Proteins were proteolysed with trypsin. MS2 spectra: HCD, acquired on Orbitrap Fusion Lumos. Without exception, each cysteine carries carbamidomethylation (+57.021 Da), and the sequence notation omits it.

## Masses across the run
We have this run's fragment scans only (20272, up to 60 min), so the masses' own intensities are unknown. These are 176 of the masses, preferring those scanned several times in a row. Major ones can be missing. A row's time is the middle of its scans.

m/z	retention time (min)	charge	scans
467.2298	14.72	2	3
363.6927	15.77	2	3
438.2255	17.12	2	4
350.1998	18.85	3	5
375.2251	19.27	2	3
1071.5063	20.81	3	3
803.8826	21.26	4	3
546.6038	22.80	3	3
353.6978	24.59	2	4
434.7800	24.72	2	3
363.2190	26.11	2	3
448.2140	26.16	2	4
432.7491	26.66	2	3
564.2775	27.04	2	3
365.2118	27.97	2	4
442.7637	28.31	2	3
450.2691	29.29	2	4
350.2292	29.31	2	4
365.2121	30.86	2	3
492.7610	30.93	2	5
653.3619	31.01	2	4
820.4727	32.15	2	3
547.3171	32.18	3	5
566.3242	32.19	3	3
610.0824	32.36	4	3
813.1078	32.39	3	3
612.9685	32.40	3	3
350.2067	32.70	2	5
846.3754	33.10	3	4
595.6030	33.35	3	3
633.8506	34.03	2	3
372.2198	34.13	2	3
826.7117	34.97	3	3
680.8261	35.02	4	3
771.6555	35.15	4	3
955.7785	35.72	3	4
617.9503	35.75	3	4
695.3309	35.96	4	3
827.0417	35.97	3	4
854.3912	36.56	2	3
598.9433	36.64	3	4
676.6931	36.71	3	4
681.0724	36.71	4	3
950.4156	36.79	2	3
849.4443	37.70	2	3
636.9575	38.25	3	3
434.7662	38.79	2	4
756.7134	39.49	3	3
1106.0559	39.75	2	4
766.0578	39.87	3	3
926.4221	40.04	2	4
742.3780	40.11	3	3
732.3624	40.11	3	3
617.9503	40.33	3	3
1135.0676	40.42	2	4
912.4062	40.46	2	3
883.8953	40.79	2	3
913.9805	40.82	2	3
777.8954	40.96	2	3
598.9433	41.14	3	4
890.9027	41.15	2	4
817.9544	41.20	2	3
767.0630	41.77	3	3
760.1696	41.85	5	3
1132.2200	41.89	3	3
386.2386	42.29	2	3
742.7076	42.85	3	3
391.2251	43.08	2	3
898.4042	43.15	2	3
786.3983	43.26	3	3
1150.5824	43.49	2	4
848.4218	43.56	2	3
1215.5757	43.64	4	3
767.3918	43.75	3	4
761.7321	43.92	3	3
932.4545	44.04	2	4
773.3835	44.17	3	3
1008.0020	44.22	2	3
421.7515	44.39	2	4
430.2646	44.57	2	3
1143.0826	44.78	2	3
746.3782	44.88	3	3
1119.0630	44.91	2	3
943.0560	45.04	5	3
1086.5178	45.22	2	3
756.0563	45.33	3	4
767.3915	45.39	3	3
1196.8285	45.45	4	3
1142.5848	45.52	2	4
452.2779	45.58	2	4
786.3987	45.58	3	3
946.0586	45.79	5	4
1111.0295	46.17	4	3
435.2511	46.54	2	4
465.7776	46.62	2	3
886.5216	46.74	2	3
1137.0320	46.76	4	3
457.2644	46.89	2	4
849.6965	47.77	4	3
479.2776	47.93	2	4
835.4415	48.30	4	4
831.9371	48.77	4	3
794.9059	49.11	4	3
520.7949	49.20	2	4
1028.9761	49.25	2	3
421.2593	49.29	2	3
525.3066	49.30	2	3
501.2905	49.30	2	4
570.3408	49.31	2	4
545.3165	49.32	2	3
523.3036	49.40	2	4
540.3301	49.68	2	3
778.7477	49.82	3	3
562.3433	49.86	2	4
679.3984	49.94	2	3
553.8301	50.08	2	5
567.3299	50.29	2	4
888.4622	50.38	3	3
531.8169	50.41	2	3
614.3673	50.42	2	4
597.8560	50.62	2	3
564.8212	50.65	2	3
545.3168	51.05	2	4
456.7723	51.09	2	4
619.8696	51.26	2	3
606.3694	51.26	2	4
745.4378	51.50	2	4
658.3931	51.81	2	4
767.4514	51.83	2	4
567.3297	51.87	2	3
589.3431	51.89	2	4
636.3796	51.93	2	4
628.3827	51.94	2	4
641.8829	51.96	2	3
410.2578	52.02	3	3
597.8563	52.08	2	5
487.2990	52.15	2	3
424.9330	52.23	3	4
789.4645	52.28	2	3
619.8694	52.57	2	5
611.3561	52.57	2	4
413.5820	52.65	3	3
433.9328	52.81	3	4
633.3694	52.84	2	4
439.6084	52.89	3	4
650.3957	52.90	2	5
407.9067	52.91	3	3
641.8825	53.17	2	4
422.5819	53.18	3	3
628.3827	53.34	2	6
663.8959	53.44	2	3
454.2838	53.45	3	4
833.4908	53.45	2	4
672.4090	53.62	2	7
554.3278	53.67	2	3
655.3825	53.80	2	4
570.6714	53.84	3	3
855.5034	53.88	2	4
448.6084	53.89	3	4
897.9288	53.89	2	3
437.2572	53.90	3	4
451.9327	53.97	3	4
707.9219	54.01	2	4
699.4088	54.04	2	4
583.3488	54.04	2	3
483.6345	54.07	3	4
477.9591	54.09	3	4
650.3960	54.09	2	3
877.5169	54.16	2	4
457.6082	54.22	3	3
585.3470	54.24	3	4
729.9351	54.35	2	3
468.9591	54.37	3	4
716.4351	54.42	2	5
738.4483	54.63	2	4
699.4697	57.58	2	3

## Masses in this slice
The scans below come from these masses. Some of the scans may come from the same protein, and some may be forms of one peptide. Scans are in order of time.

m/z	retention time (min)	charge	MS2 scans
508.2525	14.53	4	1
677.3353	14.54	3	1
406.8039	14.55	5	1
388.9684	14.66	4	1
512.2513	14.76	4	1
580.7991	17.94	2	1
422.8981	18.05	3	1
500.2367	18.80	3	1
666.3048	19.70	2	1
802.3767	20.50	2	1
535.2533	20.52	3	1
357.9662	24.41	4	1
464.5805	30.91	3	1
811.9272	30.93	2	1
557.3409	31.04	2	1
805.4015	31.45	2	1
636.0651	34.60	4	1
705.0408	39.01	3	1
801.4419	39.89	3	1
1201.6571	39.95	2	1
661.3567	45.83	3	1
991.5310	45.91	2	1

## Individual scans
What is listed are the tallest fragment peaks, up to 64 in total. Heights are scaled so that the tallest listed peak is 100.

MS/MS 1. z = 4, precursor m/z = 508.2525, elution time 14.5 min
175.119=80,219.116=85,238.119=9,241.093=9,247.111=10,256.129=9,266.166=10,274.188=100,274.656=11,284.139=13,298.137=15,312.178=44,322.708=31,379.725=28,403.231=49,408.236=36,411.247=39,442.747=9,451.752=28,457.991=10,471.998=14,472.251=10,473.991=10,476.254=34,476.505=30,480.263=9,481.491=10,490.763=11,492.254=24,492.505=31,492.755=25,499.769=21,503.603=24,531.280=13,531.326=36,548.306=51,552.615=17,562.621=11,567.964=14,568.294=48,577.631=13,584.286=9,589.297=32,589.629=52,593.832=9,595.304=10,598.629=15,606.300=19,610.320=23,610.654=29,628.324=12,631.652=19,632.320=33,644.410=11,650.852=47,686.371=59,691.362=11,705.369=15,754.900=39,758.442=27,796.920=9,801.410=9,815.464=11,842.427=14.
Fragment assignments:
  175.12 y1
  274.19 y2
  403.23 y3
  531.33 y4
  266.17 y4(2+)
  644.41 y5
  322.71 y5(2+)
  451.75 y7(2+)
  593.83 y9(2+)
  650.85 y10(2+)
  686.37 y11(2+)
  754.90 y12(2+)
  503.60 y12(3+)
  552.62 y13(3+)
  595.30 y14(3+)
  628.32 y15(3+)
  247.11 b2
  442.75 y7-H2O(2+)
  219.12 a2
  492.25 precursor-CH4SO(4+)
  492.51 precursor-CH4SO(4+) 13C
  492.76 precursor-CH4SO(4+) 13C2
Candidates, best first: {"M[Oxidation]VQM[Oxidation]HANQREEIKEVR": "very strong"}

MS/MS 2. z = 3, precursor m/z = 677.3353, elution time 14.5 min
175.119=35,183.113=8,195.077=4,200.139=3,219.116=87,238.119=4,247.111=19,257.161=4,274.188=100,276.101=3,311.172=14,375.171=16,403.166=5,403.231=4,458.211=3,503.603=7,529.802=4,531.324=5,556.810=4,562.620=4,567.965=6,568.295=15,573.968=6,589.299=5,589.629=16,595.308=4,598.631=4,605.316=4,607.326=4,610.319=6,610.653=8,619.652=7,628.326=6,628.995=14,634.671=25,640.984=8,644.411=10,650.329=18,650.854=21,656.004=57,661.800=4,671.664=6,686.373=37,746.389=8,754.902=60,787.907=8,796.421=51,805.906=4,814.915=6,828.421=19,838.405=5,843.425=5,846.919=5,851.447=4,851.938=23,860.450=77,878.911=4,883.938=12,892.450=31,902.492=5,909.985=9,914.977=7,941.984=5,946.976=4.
Same neutral mass as scan 1, in a different charge state and at about the same time. Shared peaks include scan 1's y2, y3, y4, y5, y10(2+), y11(2+), y12(2+) and y15(3+).
Fragment assignments:
  175.12 y1
  274.19 y2
  403.23 y3
  531.32 y4
  644.41 y5
  902.49 y7
  529.80 y8(2+)
  650.85 y10(2+)
  686.37 y11(2+)
  754.90 y12(2+)
  828.42 y13(2+)
  892.45 y14(2+)
  941.98 y15(2+)
  628.33 y15(3+)
  247.11 b2
  375.17 b3
  878.91 b14(2+)
  257.16 y2-NH3
  746.39 y12-NH3(2+)
  796.42 y13-CH4SO(2+)
  860.45 y14-CH4SO(2+)
  883.94 y14-NH3(2+)
  909.99 y15-CH4SO(2+)
  183.11 b2-CH4SO
  311.17 b3-CH4SO
  458.21 b4-CH4SO
  219.12 a2
  656.00 precursor-CH4SO(3+)
  671.66 precursor-NH3(3+)
  276.10 QM[Oxidation] internal
Candidates, best first: {"M[Oxidation]VQM[Oxidation]HANQREEIKEVR": "very strong"}

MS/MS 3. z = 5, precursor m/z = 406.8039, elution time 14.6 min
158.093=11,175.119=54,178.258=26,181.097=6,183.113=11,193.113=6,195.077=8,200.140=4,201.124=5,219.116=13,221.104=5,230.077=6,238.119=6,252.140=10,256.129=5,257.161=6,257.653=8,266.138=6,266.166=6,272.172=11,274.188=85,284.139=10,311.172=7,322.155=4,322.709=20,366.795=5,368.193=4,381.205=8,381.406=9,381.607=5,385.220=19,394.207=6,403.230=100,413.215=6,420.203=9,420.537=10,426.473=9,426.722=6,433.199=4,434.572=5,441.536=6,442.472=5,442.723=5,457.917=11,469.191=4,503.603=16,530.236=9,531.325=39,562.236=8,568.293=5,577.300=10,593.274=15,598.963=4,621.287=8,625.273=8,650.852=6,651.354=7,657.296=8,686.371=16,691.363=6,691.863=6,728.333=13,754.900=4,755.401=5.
The same neutral mass as scan 2, at another charge and at about the same time. The peaks in common include that scan's y1, y2, y3, y4, y10(2+), y11(2+) and y12(2+).
Fragment assignments:
  175.12 y1
  274.19 y2
  403.23 y3
  531.33 y4
  266.17 y4(2+)
  322.71 y5(2+)
  650.85 y10(2+)
  686.37 y11(2+)
  457.92 y11(3+)
  754.90 y12(2+)
  503.60 y12(3+)
  158.09 y1-NH3
  257.16 y2-NH3
  385.22 y3-H2O
  193.11 y3-H2O(2+)
  257.65 y4-NH3(2+)
  183.11 b2-CH4SO
  311.17 b3-CH4SO
  219.12 a2
  651.35 y10(2+) 13C
  755.40 y12(2+) 13C
Candidates, best first: {"M[Oxidation]VQM[Oxidation]HANQREEIKEVR": "very strong"}

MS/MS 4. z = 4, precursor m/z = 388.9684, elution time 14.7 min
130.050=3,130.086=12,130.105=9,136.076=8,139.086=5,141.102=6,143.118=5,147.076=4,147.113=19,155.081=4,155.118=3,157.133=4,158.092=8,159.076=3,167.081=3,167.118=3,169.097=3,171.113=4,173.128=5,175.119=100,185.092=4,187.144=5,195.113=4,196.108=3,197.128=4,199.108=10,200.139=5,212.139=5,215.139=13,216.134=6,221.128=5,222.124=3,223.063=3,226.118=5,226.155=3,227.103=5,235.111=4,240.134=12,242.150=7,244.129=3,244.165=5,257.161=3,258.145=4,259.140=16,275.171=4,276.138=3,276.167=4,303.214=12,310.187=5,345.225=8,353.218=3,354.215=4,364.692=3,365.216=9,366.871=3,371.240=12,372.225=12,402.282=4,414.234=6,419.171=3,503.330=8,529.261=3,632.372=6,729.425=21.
Fragment assignments:
  175.12 y1
  303.21 y2
  402.28 y3
  503.33 y4
  632.37 y5
  729.43 y6
  365.22 y6(2+)
  310.19 y8(3+)
  276.14 b2
  158.09 y1-NH3
  212.14 b2-CH4SO
Candidates, best first: {"M[Oxidation]KTFTAKPETVKR": "very strong"}

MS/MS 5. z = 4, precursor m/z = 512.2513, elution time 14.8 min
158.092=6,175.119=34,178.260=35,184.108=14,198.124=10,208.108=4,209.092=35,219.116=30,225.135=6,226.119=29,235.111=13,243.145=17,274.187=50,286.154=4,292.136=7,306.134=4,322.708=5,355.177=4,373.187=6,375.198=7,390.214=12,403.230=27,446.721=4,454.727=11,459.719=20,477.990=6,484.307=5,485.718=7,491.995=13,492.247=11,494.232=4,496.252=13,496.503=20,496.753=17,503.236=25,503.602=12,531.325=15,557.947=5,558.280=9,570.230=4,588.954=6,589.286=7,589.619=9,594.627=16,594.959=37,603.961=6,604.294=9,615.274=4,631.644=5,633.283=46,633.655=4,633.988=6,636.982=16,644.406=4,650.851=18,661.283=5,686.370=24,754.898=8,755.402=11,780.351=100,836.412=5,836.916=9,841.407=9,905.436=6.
Compared with scan 2, the neutral mass is about 15.99 Da heavier. The peaks in common include that scan's y1, y2, y3, y4, y5, y10(2+), y11(2+) and y12(2+). Moved by the same mass, divided by the ion's charge: that scan's y13(2+) to 836.41, y15(3+) to 633.66.
Fragment assignments:
  175.12 y1
  274.19 y2
  403.23 y3
  531.33 y4
  644.41 y5
  322.71 y5(2+)
  650.85 y10(2+)
  686.37 y11(2+)
  754.90 y12(2+)
  503.60 y12(3+)
  836.41 y13(2+)
  557.95 y13(3+)
  633.66 y15(3+)
  158.09 y1-NH3
  219.12 a2
  496.25 precursor-CH4SO(4+)
  496.50 precursor-CH4SO(4+) 13C
  496.75 precursor-CH4SO(4+) 13C2
  558.28 y13(3+) 13C
  633.99 y15(3+) 13C
  755.40 y12(2+) 13C
  836.92 y13(2+) 13C
Candidates, best first: {"M[Oxidation]VQM[Dioxidation]HANQREEIKEVR": "strong"}

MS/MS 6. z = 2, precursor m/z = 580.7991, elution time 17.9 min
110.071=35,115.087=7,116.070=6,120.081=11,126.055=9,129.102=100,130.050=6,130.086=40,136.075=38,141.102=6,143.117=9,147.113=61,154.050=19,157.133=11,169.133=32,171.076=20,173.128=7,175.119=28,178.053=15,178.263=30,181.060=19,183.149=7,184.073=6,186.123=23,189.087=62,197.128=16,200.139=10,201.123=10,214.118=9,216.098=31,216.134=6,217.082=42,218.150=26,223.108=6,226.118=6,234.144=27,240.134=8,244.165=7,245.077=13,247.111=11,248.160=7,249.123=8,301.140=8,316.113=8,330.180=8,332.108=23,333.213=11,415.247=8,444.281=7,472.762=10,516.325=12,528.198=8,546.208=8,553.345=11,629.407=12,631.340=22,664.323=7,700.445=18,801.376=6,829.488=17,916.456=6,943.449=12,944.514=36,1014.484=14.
Fragment assignments:
  147.11 y1
  218.15 y2
  516.33 y5
  629.41 y6
  700.45 y7
  829.49 y8
  415.25 y8(2+)
  944.51 y9
  472.76 y9(2+)
  217.08 b2
  332.11 b3
  801.38 b7
  943.45 b9
  1014.48 b10
  129.10 y1-H2O
  130.09 y1-NH3
  200.14 y2-H2O
  201.12 y2-NH3
  189.09 a2
  214.12 AAA internal
  316.11 DEA internal
Candidates, best first: {"SEDEAIRAAAK": "very strong"}

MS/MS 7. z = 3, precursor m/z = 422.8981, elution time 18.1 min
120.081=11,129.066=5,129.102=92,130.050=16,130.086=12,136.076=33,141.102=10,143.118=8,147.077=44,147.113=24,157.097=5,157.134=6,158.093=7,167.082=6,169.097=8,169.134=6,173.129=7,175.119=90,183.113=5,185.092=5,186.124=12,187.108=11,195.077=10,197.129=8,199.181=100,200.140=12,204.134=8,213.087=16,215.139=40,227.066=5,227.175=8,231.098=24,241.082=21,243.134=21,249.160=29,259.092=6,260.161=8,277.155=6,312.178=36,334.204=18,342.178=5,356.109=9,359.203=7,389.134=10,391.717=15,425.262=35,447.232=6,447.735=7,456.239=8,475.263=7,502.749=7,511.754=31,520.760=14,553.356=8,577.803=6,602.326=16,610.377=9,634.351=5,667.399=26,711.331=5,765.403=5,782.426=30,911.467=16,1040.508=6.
Fragment assignments:
  175.12 y1
  312.18 y2
  425.26 y3
  553.36 y4
  610.38 y5
  667.40 y6
  334.20 y6(2+)
  782.43 y7
  391.72 y7(2+)
  911.47 y8
  456.24 y8(2+)
  1040.51 y9
  520.76 y9(2+)
  227.18 b2
  158.09 y1-NH3
  765.40 y7-NH3
  447.23 y8-H2O(2+)
  511.75 y9-H2O(2+)
  199.18 a2
  186.12 GK internal
  215.14 IE-CO internal
  231.10 EE-CO internal
  241.08 EE-H2O internal
  243.13 IE internal
  259.09 EE internal
Candidates, best first: {"LIEEDGGKIHR": "very strong"}

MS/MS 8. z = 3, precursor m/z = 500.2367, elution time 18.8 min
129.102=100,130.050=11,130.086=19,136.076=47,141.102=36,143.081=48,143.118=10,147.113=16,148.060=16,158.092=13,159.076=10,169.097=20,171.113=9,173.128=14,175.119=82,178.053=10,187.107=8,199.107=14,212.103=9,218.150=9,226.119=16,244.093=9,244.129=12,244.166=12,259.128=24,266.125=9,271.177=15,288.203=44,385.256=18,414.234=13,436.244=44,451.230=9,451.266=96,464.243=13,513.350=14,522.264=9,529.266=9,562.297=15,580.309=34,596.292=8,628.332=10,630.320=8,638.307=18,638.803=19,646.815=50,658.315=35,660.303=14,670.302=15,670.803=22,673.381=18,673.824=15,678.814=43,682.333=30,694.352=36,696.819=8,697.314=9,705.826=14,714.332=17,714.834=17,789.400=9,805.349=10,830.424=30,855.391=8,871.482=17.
Fragment assignments:
  175.12 y1
  288.20 y2
  451.27 y3
  580.31 y4
  694.35 y5
  678.81 y10(2+)
  714.33 y11(2+)
  143.08 b2
  244.13 b3
  658.32 b6
  805.35 b7
  158.09 y1-NH3
  271.18 y2-NH3
  562.30 y4-H2O
  646.82 y10-CH4SO(2+)
  670.30 y10-NH3(2+)
  682.33 y11-CH4SO(2+)
  705.83 y11-NH3(2+)
  226.12 b3-H2O
  855.39 b8-CH4SO
  630.32 a6
  244.09 NE internal
  136.08 imm(Y)
  670.80 y10-NH3(2+) 13C
  714.83 y11(2+) 13C
Candidates, best first: {"AATREEM[Oxidation]NEYLR": "very strong"}

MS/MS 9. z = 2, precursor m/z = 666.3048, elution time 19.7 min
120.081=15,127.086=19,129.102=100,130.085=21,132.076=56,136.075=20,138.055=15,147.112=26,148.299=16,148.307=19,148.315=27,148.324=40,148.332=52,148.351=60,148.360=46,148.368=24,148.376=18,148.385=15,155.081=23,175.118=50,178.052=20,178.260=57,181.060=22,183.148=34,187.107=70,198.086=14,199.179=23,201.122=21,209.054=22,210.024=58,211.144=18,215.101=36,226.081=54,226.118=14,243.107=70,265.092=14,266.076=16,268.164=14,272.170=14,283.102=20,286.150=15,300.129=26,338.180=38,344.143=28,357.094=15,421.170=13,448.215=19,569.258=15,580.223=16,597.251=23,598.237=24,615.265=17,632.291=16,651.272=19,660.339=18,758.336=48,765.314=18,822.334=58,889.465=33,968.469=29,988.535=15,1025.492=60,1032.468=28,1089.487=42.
Fragment assignments:
  175.12 y1
  651.27 y5
  765.31 y6
  822.33 y7
  1032.47 y9
  1089.49 y10
  243.11 b2
  300.13 b3
  758.34 y7-CH4SO
  968.47 y9-CH4SO
  1025.49 y10-CH4SO
  226.08 b2-NH3
  283.10 b3-NH3
  268.16 GPL internal
Candidates, best first: {"NQGPLGNEEM[Oxidation]AR": "very strong"}

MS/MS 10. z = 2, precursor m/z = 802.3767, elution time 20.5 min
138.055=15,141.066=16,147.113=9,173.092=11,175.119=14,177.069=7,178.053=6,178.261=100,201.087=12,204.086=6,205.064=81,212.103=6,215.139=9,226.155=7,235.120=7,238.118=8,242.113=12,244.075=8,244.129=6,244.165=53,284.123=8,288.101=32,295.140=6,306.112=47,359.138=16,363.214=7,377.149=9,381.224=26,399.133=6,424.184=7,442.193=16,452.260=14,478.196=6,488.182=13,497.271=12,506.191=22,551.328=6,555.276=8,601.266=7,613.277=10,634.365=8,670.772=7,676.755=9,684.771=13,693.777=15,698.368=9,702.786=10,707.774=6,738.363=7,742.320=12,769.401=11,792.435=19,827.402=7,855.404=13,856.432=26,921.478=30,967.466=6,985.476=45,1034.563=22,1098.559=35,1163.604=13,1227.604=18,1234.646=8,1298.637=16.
Fragment assignments:
  147.11 y1
  244.17 y2
  381.22 y3
  452.26 y4
  551.33 y5
  698.37 y6
  769.40 y7
  856.43 y8
  985.48 y9
  1098.56 y10
  1227.60 y11
  1298.64 y12
  205.06 b2
  306.11 b3
  377.15 b4
  506.19 b5
  226.16 y2-H2O
  363.21 y3-H2O
  634.37 y6-CH4SO
  792.44 y8-CH4SO
  921.48 y9-CH4SO
  967.47 y9-H2O
  1034.56 y10-CH4SO
  1163.60 y11-CH4SO
  1234.65 y12-CH4SO
  141.07 b2-CH4SO
  242.11 b3-CH4SO
  288.10 b3-H2O
  359.14 b4-H2O
  442.19 b5-CH4SO
  488.18 b5-H2O
  555.28 b6-CH4SO
  601.27 b6-H2O
  177.07 a2
  478.20 a5
  173.09 TA internal
  201.09 AE internal
  235.12 HP internal
Candidates, best first: {"M[Oxidation]GTAEIESAM[Oxidation]VAHPK": "very strong"}

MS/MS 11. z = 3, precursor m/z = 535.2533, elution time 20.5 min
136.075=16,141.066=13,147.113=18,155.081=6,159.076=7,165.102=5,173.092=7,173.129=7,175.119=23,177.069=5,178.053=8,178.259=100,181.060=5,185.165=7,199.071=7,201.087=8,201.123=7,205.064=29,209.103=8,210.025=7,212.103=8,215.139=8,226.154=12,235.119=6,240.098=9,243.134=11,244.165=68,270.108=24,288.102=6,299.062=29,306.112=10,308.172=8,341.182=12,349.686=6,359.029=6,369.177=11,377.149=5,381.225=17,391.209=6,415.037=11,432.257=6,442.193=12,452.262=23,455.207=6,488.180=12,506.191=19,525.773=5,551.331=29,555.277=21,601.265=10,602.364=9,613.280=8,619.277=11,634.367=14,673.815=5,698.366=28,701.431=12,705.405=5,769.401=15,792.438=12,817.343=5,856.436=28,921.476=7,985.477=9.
The same neutral mass as scan 10, in a different charge state and at about the same time. Shared peaks include that scan's y2, y3, y4, y5, y6, y7, y8 and y9.
Fragment assignments:
  147.11 y1
  244.17 y2
  381.23 y3
  452.26 y4
  551.33 y5
  698.37 y6
  349.69 y6(2+)
  769.40 y7
  856.44 y8
  985.48 y9
  205.06 b2
  306.11 b3
  377.15 b4
  506.19 b5
  619.28 b6
  226.15 y2-H2O
  634.37 y6-CH4SO
  705.41 y7-CH4SO
  792.44 y8-CH4SO
  921.48 y9-CH4SO
  141.07 b2-CH4SO
  288.10 b3-H2O
  442.19 b5-CH4SO
  488.18 b5-H2O
  555.28 b6-CH4SO
  601.27 b6-H2O
  817.34 b8-H2O
  177.07 a2
  155.08 TA-H2O internal
  159.08 GT internal
  173.09 TA internal
  201.09 AE internal
  209.10 AH internal
  215.14 EI-CO internal
  235.12 HP internal
  243.13 EI internal
  308.17 VAH internal
  455.21 M[Oxidation]VAH internal
Candidates, best first: {"M[Oxidation]GTAEIESAM[Oxidation]VAHPK": "very strong"}

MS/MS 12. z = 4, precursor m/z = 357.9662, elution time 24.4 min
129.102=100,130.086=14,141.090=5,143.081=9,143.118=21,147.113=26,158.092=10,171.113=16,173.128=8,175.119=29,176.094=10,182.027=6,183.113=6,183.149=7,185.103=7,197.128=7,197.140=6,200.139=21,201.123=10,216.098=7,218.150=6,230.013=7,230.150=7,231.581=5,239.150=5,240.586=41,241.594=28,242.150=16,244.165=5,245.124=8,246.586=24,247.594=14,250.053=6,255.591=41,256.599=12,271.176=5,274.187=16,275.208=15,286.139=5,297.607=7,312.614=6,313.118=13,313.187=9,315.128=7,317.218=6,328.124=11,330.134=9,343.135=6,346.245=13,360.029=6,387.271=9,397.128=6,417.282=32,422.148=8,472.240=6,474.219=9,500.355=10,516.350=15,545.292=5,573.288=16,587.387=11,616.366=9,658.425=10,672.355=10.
Fragment assignments:
  147.11 y1
  275.21 y2
  346.25 y3
  417.28 y4
  516.35 y5
  587.39 y6
  658.43 y7
  201.12 b2
  573.29 b5
  672.36 b6
  129.10 y1-H2O
  130.09 y1-NH3
  183.11 b2-H2O
  173.13 a2
  545.29 a5
  242.15 VAA internal
  271.18 AAK internal
  313.19 AAVA internal
  472.24 KEDV internal
  474.22 TKED internal
Candidates, best first: {"VTKEDVVAAVAAKK": "very strong"}

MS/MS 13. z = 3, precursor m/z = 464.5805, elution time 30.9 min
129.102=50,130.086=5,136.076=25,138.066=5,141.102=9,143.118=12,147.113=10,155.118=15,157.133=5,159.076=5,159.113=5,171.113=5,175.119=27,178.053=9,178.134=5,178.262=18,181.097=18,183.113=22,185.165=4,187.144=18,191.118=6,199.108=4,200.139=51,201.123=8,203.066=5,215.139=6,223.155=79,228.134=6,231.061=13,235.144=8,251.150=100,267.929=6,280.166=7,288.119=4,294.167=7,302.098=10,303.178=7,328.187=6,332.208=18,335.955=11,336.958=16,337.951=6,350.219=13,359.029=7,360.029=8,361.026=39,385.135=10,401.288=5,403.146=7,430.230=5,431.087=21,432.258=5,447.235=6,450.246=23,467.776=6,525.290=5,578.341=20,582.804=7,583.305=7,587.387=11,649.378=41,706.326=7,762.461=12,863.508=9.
Fragment assignments:
  175.12 y1
  303.18 y2
  450.25 y3
  578.34 y4
  649.38 y5
  762.46 y6
  863.51 y7
  432.26 y7(2+)
  467.78 y8(2+)
  525.29 y9(2+)
  582.80 y10(2+)
  228.13 b2
  200.14 a2
  288.12 DAT internal
  302.10 DDA internal
  403.15 DDAT internal
  583.31 y10(2+) 13C
Candidates, best first: {"NLDDATIAKFQR": "very strong"}

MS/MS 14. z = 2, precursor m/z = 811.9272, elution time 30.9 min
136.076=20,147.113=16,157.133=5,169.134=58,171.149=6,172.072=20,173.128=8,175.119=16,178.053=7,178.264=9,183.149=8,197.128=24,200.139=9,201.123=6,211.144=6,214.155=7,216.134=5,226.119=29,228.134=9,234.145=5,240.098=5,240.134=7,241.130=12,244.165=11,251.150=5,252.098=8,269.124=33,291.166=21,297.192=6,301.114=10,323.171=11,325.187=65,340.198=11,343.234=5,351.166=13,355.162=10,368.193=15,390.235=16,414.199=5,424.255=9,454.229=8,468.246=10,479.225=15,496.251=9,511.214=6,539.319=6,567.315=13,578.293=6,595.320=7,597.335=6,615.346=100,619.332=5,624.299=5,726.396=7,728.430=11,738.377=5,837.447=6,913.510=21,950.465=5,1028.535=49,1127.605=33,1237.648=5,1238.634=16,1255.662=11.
Fragment assignments:
  147.11 y1
  234.15 y2
  291.17 y3
  390.24 y4
  615.35 y6
  728.43 y7
  913.51 y9
  1028.54 y10
  1127.61 y11
  1255.66 y12
  726.40 y14(2+)
  172.07 b2
  269.12 b3
  368.19 b4
  496.25 b5
  595.32 b6
  216.13 y2-H2O
  597.34 y6-H2O
  1237.65 y12-H2O
  1238.63 y12-NH3
  619.33 y12-H2O(2+)
  252.10 b3-NH3
  351.17 b4-NH3
  479.23 b5-NH3
  578.29 b6-NH3
  241.13 a3
  340.20 a4
  169.13 PV-CO internal
  183.15 LP-CO internal
  197.13 PV internal
  200.14 VQ-CO internal
  211.14 LP internal
  226.12 PQ internal
  228.13 VQ internal
  301.11 N[Deamidated]GQ internal
  325.19 PVQ internal
  414.20 N[Deamidated]GQL internal
  424.26 PVQV internal
Candidates, best first: {"GNPVQVN[Deamidated]GQLPQVGSK": "very strong"}

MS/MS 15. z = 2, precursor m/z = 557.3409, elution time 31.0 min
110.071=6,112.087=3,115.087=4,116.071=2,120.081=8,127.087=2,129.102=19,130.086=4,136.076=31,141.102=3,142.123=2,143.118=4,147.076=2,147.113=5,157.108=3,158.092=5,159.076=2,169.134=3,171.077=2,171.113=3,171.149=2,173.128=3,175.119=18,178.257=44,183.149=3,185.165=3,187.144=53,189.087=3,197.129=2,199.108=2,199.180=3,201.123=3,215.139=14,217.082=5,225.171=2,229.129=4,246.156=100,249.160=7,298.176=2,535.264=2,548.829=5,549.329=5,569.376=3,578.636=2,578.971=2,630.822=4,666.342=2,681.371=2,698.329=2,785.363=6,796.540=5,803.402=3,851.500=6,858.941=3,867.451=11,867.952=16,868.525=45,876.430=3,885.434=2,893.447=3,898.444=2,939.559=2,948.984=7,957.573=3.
Fragment assignments:
  175.12 y1
  246.16 y2
  957.57 y9
  569.38 b5
  868.53 b8
  939.56 b9
  157.11 y1-H2O
  158.09 y1-NH3
  229.13 y2-NH3
  851.50 b8-NH3
  548.83 precursor-NH3(2+)
  112.09 imm(R-NH3)
  549.33 precursor-NH3(2+) 13C
Candidates, best first: {"RLSVILADAR": "strong"}

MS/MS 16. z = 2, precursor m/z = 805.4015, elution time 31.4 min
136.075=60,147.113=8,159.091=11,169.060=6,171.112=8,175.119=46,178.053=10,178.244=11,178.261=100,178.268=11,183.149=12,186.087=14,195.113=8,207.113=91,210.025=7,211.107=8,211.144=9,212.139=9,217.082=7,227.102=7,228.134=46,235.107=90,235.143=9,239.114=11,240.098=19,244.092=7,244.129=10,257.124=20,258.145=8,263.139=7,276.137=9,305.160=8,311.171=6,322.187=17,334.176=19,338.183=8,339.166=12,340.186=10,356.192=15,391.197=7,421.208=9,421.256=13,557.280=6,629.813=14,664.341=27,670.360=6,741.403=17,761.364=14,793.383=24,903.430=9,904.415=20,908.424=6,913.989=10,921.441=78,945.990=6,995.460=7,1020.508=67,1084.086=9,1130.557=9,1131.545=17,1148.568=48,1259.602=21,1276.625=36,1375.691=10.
Fragment assignments:
  175.12 y1
  322.19 y2
  421.26 y3
  664.34 y5
  793.38 y6
  921.44 y7
  1020.51 y8
  1148.57 y9
  1276.63 y10
  1375.69 y11
  235.11 b2
  334.18 b3
  305.16 y2-NH3
  903.43 y7-H2O
  904.42 y7-NH3
  1130.56 y9-H2O
  1131.55 y9-NH3
  1259.60 y10-NH3
  629.81 y10-H2O(2+)
  761.36 y12-NH3(2+)
  207.11 a2
  228.13 VQ internal
  235.14 YV-CO internal
  244.09 EN internal
  257.12 QQ internal
  263.14 YV internal
  356.19 VQQ internal
  391.20 YVQ internal
  136.08 imm(Y)
Candidates, best first: {"AYVQQVQENEVFR": "very strong"}

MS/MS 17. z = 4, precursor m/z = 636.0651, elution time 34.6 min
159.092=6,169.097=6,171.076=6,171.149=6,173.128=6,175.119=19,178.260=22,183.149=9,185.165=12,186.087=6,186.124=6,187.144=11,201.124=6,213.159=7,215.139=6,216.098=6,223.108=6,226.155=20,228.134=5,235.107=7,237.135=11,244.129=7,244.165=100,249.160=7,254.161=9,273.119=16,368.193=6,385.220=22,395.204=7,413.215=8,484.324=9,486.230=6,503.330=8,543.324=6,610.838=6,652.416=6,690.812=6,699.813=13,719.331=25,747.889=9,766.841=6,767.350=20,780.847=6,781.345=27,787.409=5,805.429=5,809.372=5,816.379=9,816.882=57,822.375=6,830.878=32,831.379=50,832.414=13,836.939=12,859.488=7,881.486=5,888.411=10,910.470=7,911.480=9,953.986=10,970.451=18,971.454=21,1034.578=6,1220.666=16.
Fragment assignments:
  175.12 y1
  503.33 y4
  881.49 y7
  1220.67 y10
  610.84 y10(2+)
  787.41 y13(2+)
  836.94 y14(2+)
  910.47 y15(2+)
  953.99 y16(2+)
  273.12 b3
  830.88 b15(2+)
  822.38 b15-NH3(2+)
  831.38 b15(2+) 13C
Candidates, best first: {"SGQFNTSFVESHPELTNYSIKR": "strong"}

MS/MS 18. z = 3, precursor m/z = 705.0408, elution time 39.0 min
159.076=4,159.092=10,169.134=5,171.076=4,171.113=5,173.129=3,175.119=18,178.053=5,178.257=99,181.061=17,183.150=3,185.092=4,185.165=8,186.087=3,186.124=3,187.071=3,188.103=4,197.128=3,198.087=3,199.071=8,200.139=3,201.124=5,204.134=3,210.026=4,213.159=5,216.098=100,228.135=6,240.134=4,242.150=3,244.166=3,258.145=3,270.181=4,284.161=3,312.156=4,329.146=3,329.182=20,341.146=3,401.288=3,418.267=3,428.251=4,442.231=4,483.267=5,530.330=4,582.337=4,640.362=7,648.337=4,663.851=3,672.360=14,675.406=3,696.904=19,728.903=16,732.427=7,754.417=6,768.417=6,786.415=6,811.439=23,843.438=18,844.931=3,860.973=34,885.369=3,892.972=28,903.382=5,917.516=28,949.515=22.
Fragment assignments:
  175.12 y1
  401.29 y3
  530.33 y4
  672.36 y11(2+)
  728.90 y12(2+)
  786.42 y13(2+)
  843.44 y14(2+)
  892.97 y15(2+)
  949.52 y16(2+)
  216.10 b2
  329.18 b3
  428.25 b4
  640.36 y11-CH4SO(2+)
  663.85 y11-NH3(2+)
  696.90 y12-CH4SO(2+)
  754.42 y13-CH4SO(2+)
  811.44 y14-CH4SO(2+)
  860.97 y15-CH4SO(2+)
  917.52 y16-CH4SO(2+)
  198.09 b2-H2O
  199.07 b2-NH3
  312.16 b3-NH3
  188.10 a2
  171.11 LG internal
  185.17 IV-CO internal
  213.16 IV internal
  242.15 QI internal
  329.15 VND internal
  442.23 IVND internal
Candidates, best first: {"SQIVNDLPLGRNM[Oxidation]EELIR": "very strong"}

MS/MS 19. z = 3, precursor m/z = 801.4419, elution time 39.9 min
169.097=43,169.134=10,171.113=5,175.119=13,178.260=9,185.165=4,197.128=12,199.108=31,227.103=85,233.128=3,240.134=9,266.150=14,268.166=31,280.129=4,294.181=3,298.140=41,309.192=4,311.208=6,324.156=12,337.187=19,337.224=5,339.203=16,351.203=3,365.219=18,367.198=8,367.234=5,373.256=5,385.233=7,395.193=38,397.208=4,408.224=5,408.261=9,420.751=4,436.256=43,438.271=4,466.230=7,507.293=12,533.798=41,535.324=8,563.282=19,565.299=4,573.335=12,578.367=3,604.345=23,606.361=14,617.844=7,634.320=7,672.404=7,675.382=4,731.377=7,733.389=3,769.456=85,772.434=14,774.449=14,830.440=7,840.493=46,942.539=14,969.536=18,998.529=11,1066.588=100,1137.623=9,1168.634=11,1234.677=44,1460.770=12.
Fragment assignments:
  175.12 y1
  373.26 y3
  573.34 y5
  672.40 y6
  769.46 y7
  385.23 y7(2+)
  840.49 y8
  420.75 y8(2+)
  969.54 y9
  1066.59 y10
  533.80 y10(2+)
  1137.62 y11
  1234.68 y12
  617.84 y12(2+)
  1460.77 y14
  171.11 b2
  268.17 b3
  339.20 b4
  436.26 b5
  535.32 b6
  606.36 b7
  774.45 b9
  942.54 b11
  1168.63 b13
  311.21 a4
  408.26 a5
  578.37 a7
  169.10 AP internal
  169.13 PV-CO internal
  197.13 PV internal
  199.11 PE-CO internal
  227.10 PE internal
  240.13 APA internal
  266.15 PAP internal
  280.13 APE-H2O internal
  298.14 APE internal
  324.16 PEP internal
  337.19 APAP internal
  365.22 PAPV internal
  395.19 PAPE internal
  397.21 EAPV internal
  466.23 PAPEA internal
  563.28 PAPAPE internal
  565.30 PEAPVA internal
Candidates, best first: {"VAPAPVAPAPAPEPAPEAPVAEVVR": "very strong"}

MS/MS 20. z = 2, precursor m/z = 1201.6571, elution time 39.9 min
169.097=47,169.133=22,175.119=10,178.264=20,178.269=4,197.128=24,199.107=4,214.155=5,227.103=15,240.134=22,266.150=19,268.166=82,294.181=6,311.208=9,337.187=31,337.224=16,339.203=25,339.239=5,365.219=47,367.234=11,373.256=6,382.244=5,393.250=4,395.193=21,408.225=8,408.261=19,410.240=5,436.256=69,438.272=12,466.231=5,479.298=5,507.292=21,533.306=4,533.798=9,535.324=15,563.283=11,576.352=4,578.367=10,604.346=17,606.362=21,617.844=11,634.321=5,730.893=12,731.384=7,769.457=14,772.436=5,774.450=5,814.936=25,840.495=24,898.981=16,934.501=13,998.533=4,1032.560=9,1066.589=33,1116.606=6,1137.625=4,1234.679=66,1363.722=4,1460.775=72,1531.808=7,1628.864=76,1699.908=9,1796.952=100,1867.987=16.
Same neutral mass as scan 19, at another charge and at about the same time. The peaks in common include scan 19's y3, y7, y8, y10, y11, y12, y12(2+) and y14.
Fragment assignments:
  175.12 y1
  373.26 y3
  769.46 y7
  840.50 y8
  1066.59 y10
  1137.63 y11
  1234.68 y12
  617.84 y12(2+)
  1363.72 y13
  1460.78 y14
  730.89 y14(2+)
  1531.81 y15
  1628.86 y16
  814.94 y16(2+)
  1699.91 y17
  1796.95 y18
  898.98 y18(2+)
  1867.99 y19
  934.50 y19(2+)
  1032.56 y21(2+)
  1116.61 y23(2+)
  268.17 b3
  339.20 b4
  436.26 b5
  535.32 b6
  606.36 b7
  774.45 b9
  311.21 a4
  408.26 a5
  578.37 a7
  169.10 AP internal
  169.13 PV-CO internal
  197.13 PV internal
  199.11 PE-CO internal
  227.10 PE internal
  240.13 APA internal
  266.15 PAP internal
  337.19 APAP internal
  365.22 PAPV internal
  395.19 PAPE internal
  466.23 PAPEA internal
  533.31 PAPVAP internal
  563.28 PAPAPE internal
Candidates, best first: {"VAPAPVAPAPAPEPAPEAPVAEVVR": "very strong"}

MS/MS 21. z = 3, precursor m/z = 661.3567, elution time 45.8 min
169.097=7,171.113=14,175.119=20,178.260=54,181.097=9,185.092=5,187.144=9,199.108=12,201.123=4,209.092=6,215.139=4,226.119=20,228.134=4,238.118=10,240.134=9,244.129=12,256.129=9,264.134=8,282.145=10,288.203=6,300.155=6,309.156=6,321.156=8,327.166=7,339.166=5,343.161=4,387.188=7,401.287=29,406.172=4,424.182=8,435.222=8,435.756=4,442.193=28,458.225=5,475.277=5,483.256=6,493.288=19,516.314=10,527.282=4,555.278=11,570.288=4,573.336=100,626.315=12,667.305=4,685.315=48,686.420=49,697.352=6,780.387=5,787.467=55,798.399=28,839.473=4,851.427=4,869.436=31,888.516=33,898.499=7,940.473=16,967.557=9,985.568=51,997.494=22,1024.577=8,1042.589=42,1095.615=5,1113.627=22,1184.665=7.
Fragment assignments:
  175.12 y1
  288.20 y2
  401.29 y3
  516.31 y4
  573.34 y5
  686.42 y6
  787.47 y7
  888.52 y8
  985.57 y9
  493.29 y9(2+)
  1042.59 y10
  1113.63 y11
  1184.67 y12
  244.13 b2
  483.26 b5
  570.29 b6
  685.32 b7
  343.16 b7(2+)
  798.40 b8
  869.44 b9
  435.22 b9(2+)
  940.47 b10
  997.49 b11
  435.76 y8-H2O(2+)
  967.56 y9-H2O
  1024.58 y10-H2O
  1095.62 y11-H2O
  226.12 b2-H2O
  667.31 b7-H2O
  780.39 b8-H2O
  851.43 b9-H2O
  169.10 PA internal
  171.11 LG internal
  181.10 PT-H2O internal
  187.14 TL-CO internal
  199.11 PT internal
  215.14 TL internal
  238.12 GPT-H2O internal
  240.13 PAA internal
  256.13 GPT internal
  300.16 DIA internal
  327.17 PAAS internal
  387.19 ASDI internal
  442.19 PAASD internal
  555.28 PAASDI internal
Candidates, best first: {"DKPAASDIAAGPTTLGDLLR": "very strong"}

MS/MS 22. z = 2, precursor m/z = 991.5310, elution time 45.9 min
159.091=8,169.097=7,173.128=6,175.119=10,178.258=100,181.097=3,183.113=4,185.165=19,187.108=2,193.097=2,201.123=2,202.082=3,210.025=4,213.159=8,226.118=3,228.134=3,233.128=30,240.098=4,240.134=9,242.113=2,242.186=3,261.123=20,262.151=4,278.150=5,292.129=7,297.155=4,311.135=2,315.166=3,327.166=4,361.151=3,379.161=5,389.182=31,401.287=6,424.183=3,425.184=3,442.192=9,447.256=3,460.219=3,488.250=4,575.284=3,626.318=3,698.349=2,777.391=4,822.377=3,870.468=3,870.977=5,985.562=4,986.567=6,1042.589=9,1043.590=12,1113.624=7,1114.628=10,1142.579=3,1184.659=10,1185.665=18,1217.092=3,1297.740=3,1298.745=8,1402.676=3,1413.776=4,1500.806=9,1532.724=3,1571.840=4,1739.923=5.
The same neutral mass as scan 21, at another charge and at about the same time. Shared peaks include that scan's y1, y3, y9, y10, y11 and y12.
Fragment assignments:
  175.12 y1
  401.29 y3
  985.56 y9
  1042.59 y10
  1113.62 y11
  1184.66 y12
  1297.74 y13
  226.12 b2-H2O
Candidates, best first: {"DKPAASDIAAGPTTLGDLLR": "strong"}

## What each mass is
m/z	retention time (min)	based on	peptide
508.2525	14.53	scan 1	M[Oxidation]VQM[Oxidation]HANQREEIKEVR
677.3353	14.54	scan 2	M[Oxidation]VQM[Oxidation]HANQREEIKEVR
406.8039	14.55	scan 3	M[Oxidation]VQM[Oxidation]HANQREEIKEVR
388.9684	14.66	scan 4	M[Oxidation]KTFTAKPETVKR
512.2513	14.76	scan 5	M[Oxidation]VQM[Dioxidation]HANQREEIKEVR
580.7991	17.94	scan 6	SEDEAIRAAAK
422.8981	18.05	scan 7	LIEEDGGKIHR
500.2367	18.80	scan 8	AATREEM[Oxidation]NEYLR
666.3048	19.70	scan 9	NQGPLGNEEM[Oxidation]AR
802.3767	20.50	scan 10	M[Oxidation]GTAEIESAM[Oxidation]VAHPK
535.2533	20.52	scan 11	M[Oxidation]GTAEIESAM[Oxidation]VAHPK
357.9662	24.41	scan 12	VTKEDVVAAVAAKK
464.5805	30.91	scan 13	NLDDATIAKFQR
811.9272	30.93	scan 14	GNPVQVN[Deamidated]GQLPQVGSK
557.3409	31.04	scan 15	RLSVILADAR
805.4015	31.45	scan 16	AYVQQVQENEVFR
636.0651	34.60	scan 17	SGQFNTSFVESHPELTNYSIKR
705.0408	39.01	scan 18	SQIVNDLPLGRNM[Oxidation]EELIR
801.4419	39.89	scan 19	VAPAPVAPAPAPEPAPEAPVAEVVR
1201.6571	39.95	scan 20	VAPAPVAPAPAPEPAPEAPVAEVVR
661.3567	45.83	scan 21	DKPAASDIAAGPTTLGDLLR
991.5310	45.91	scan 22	DKPAASDIAAGPTTLGDLLR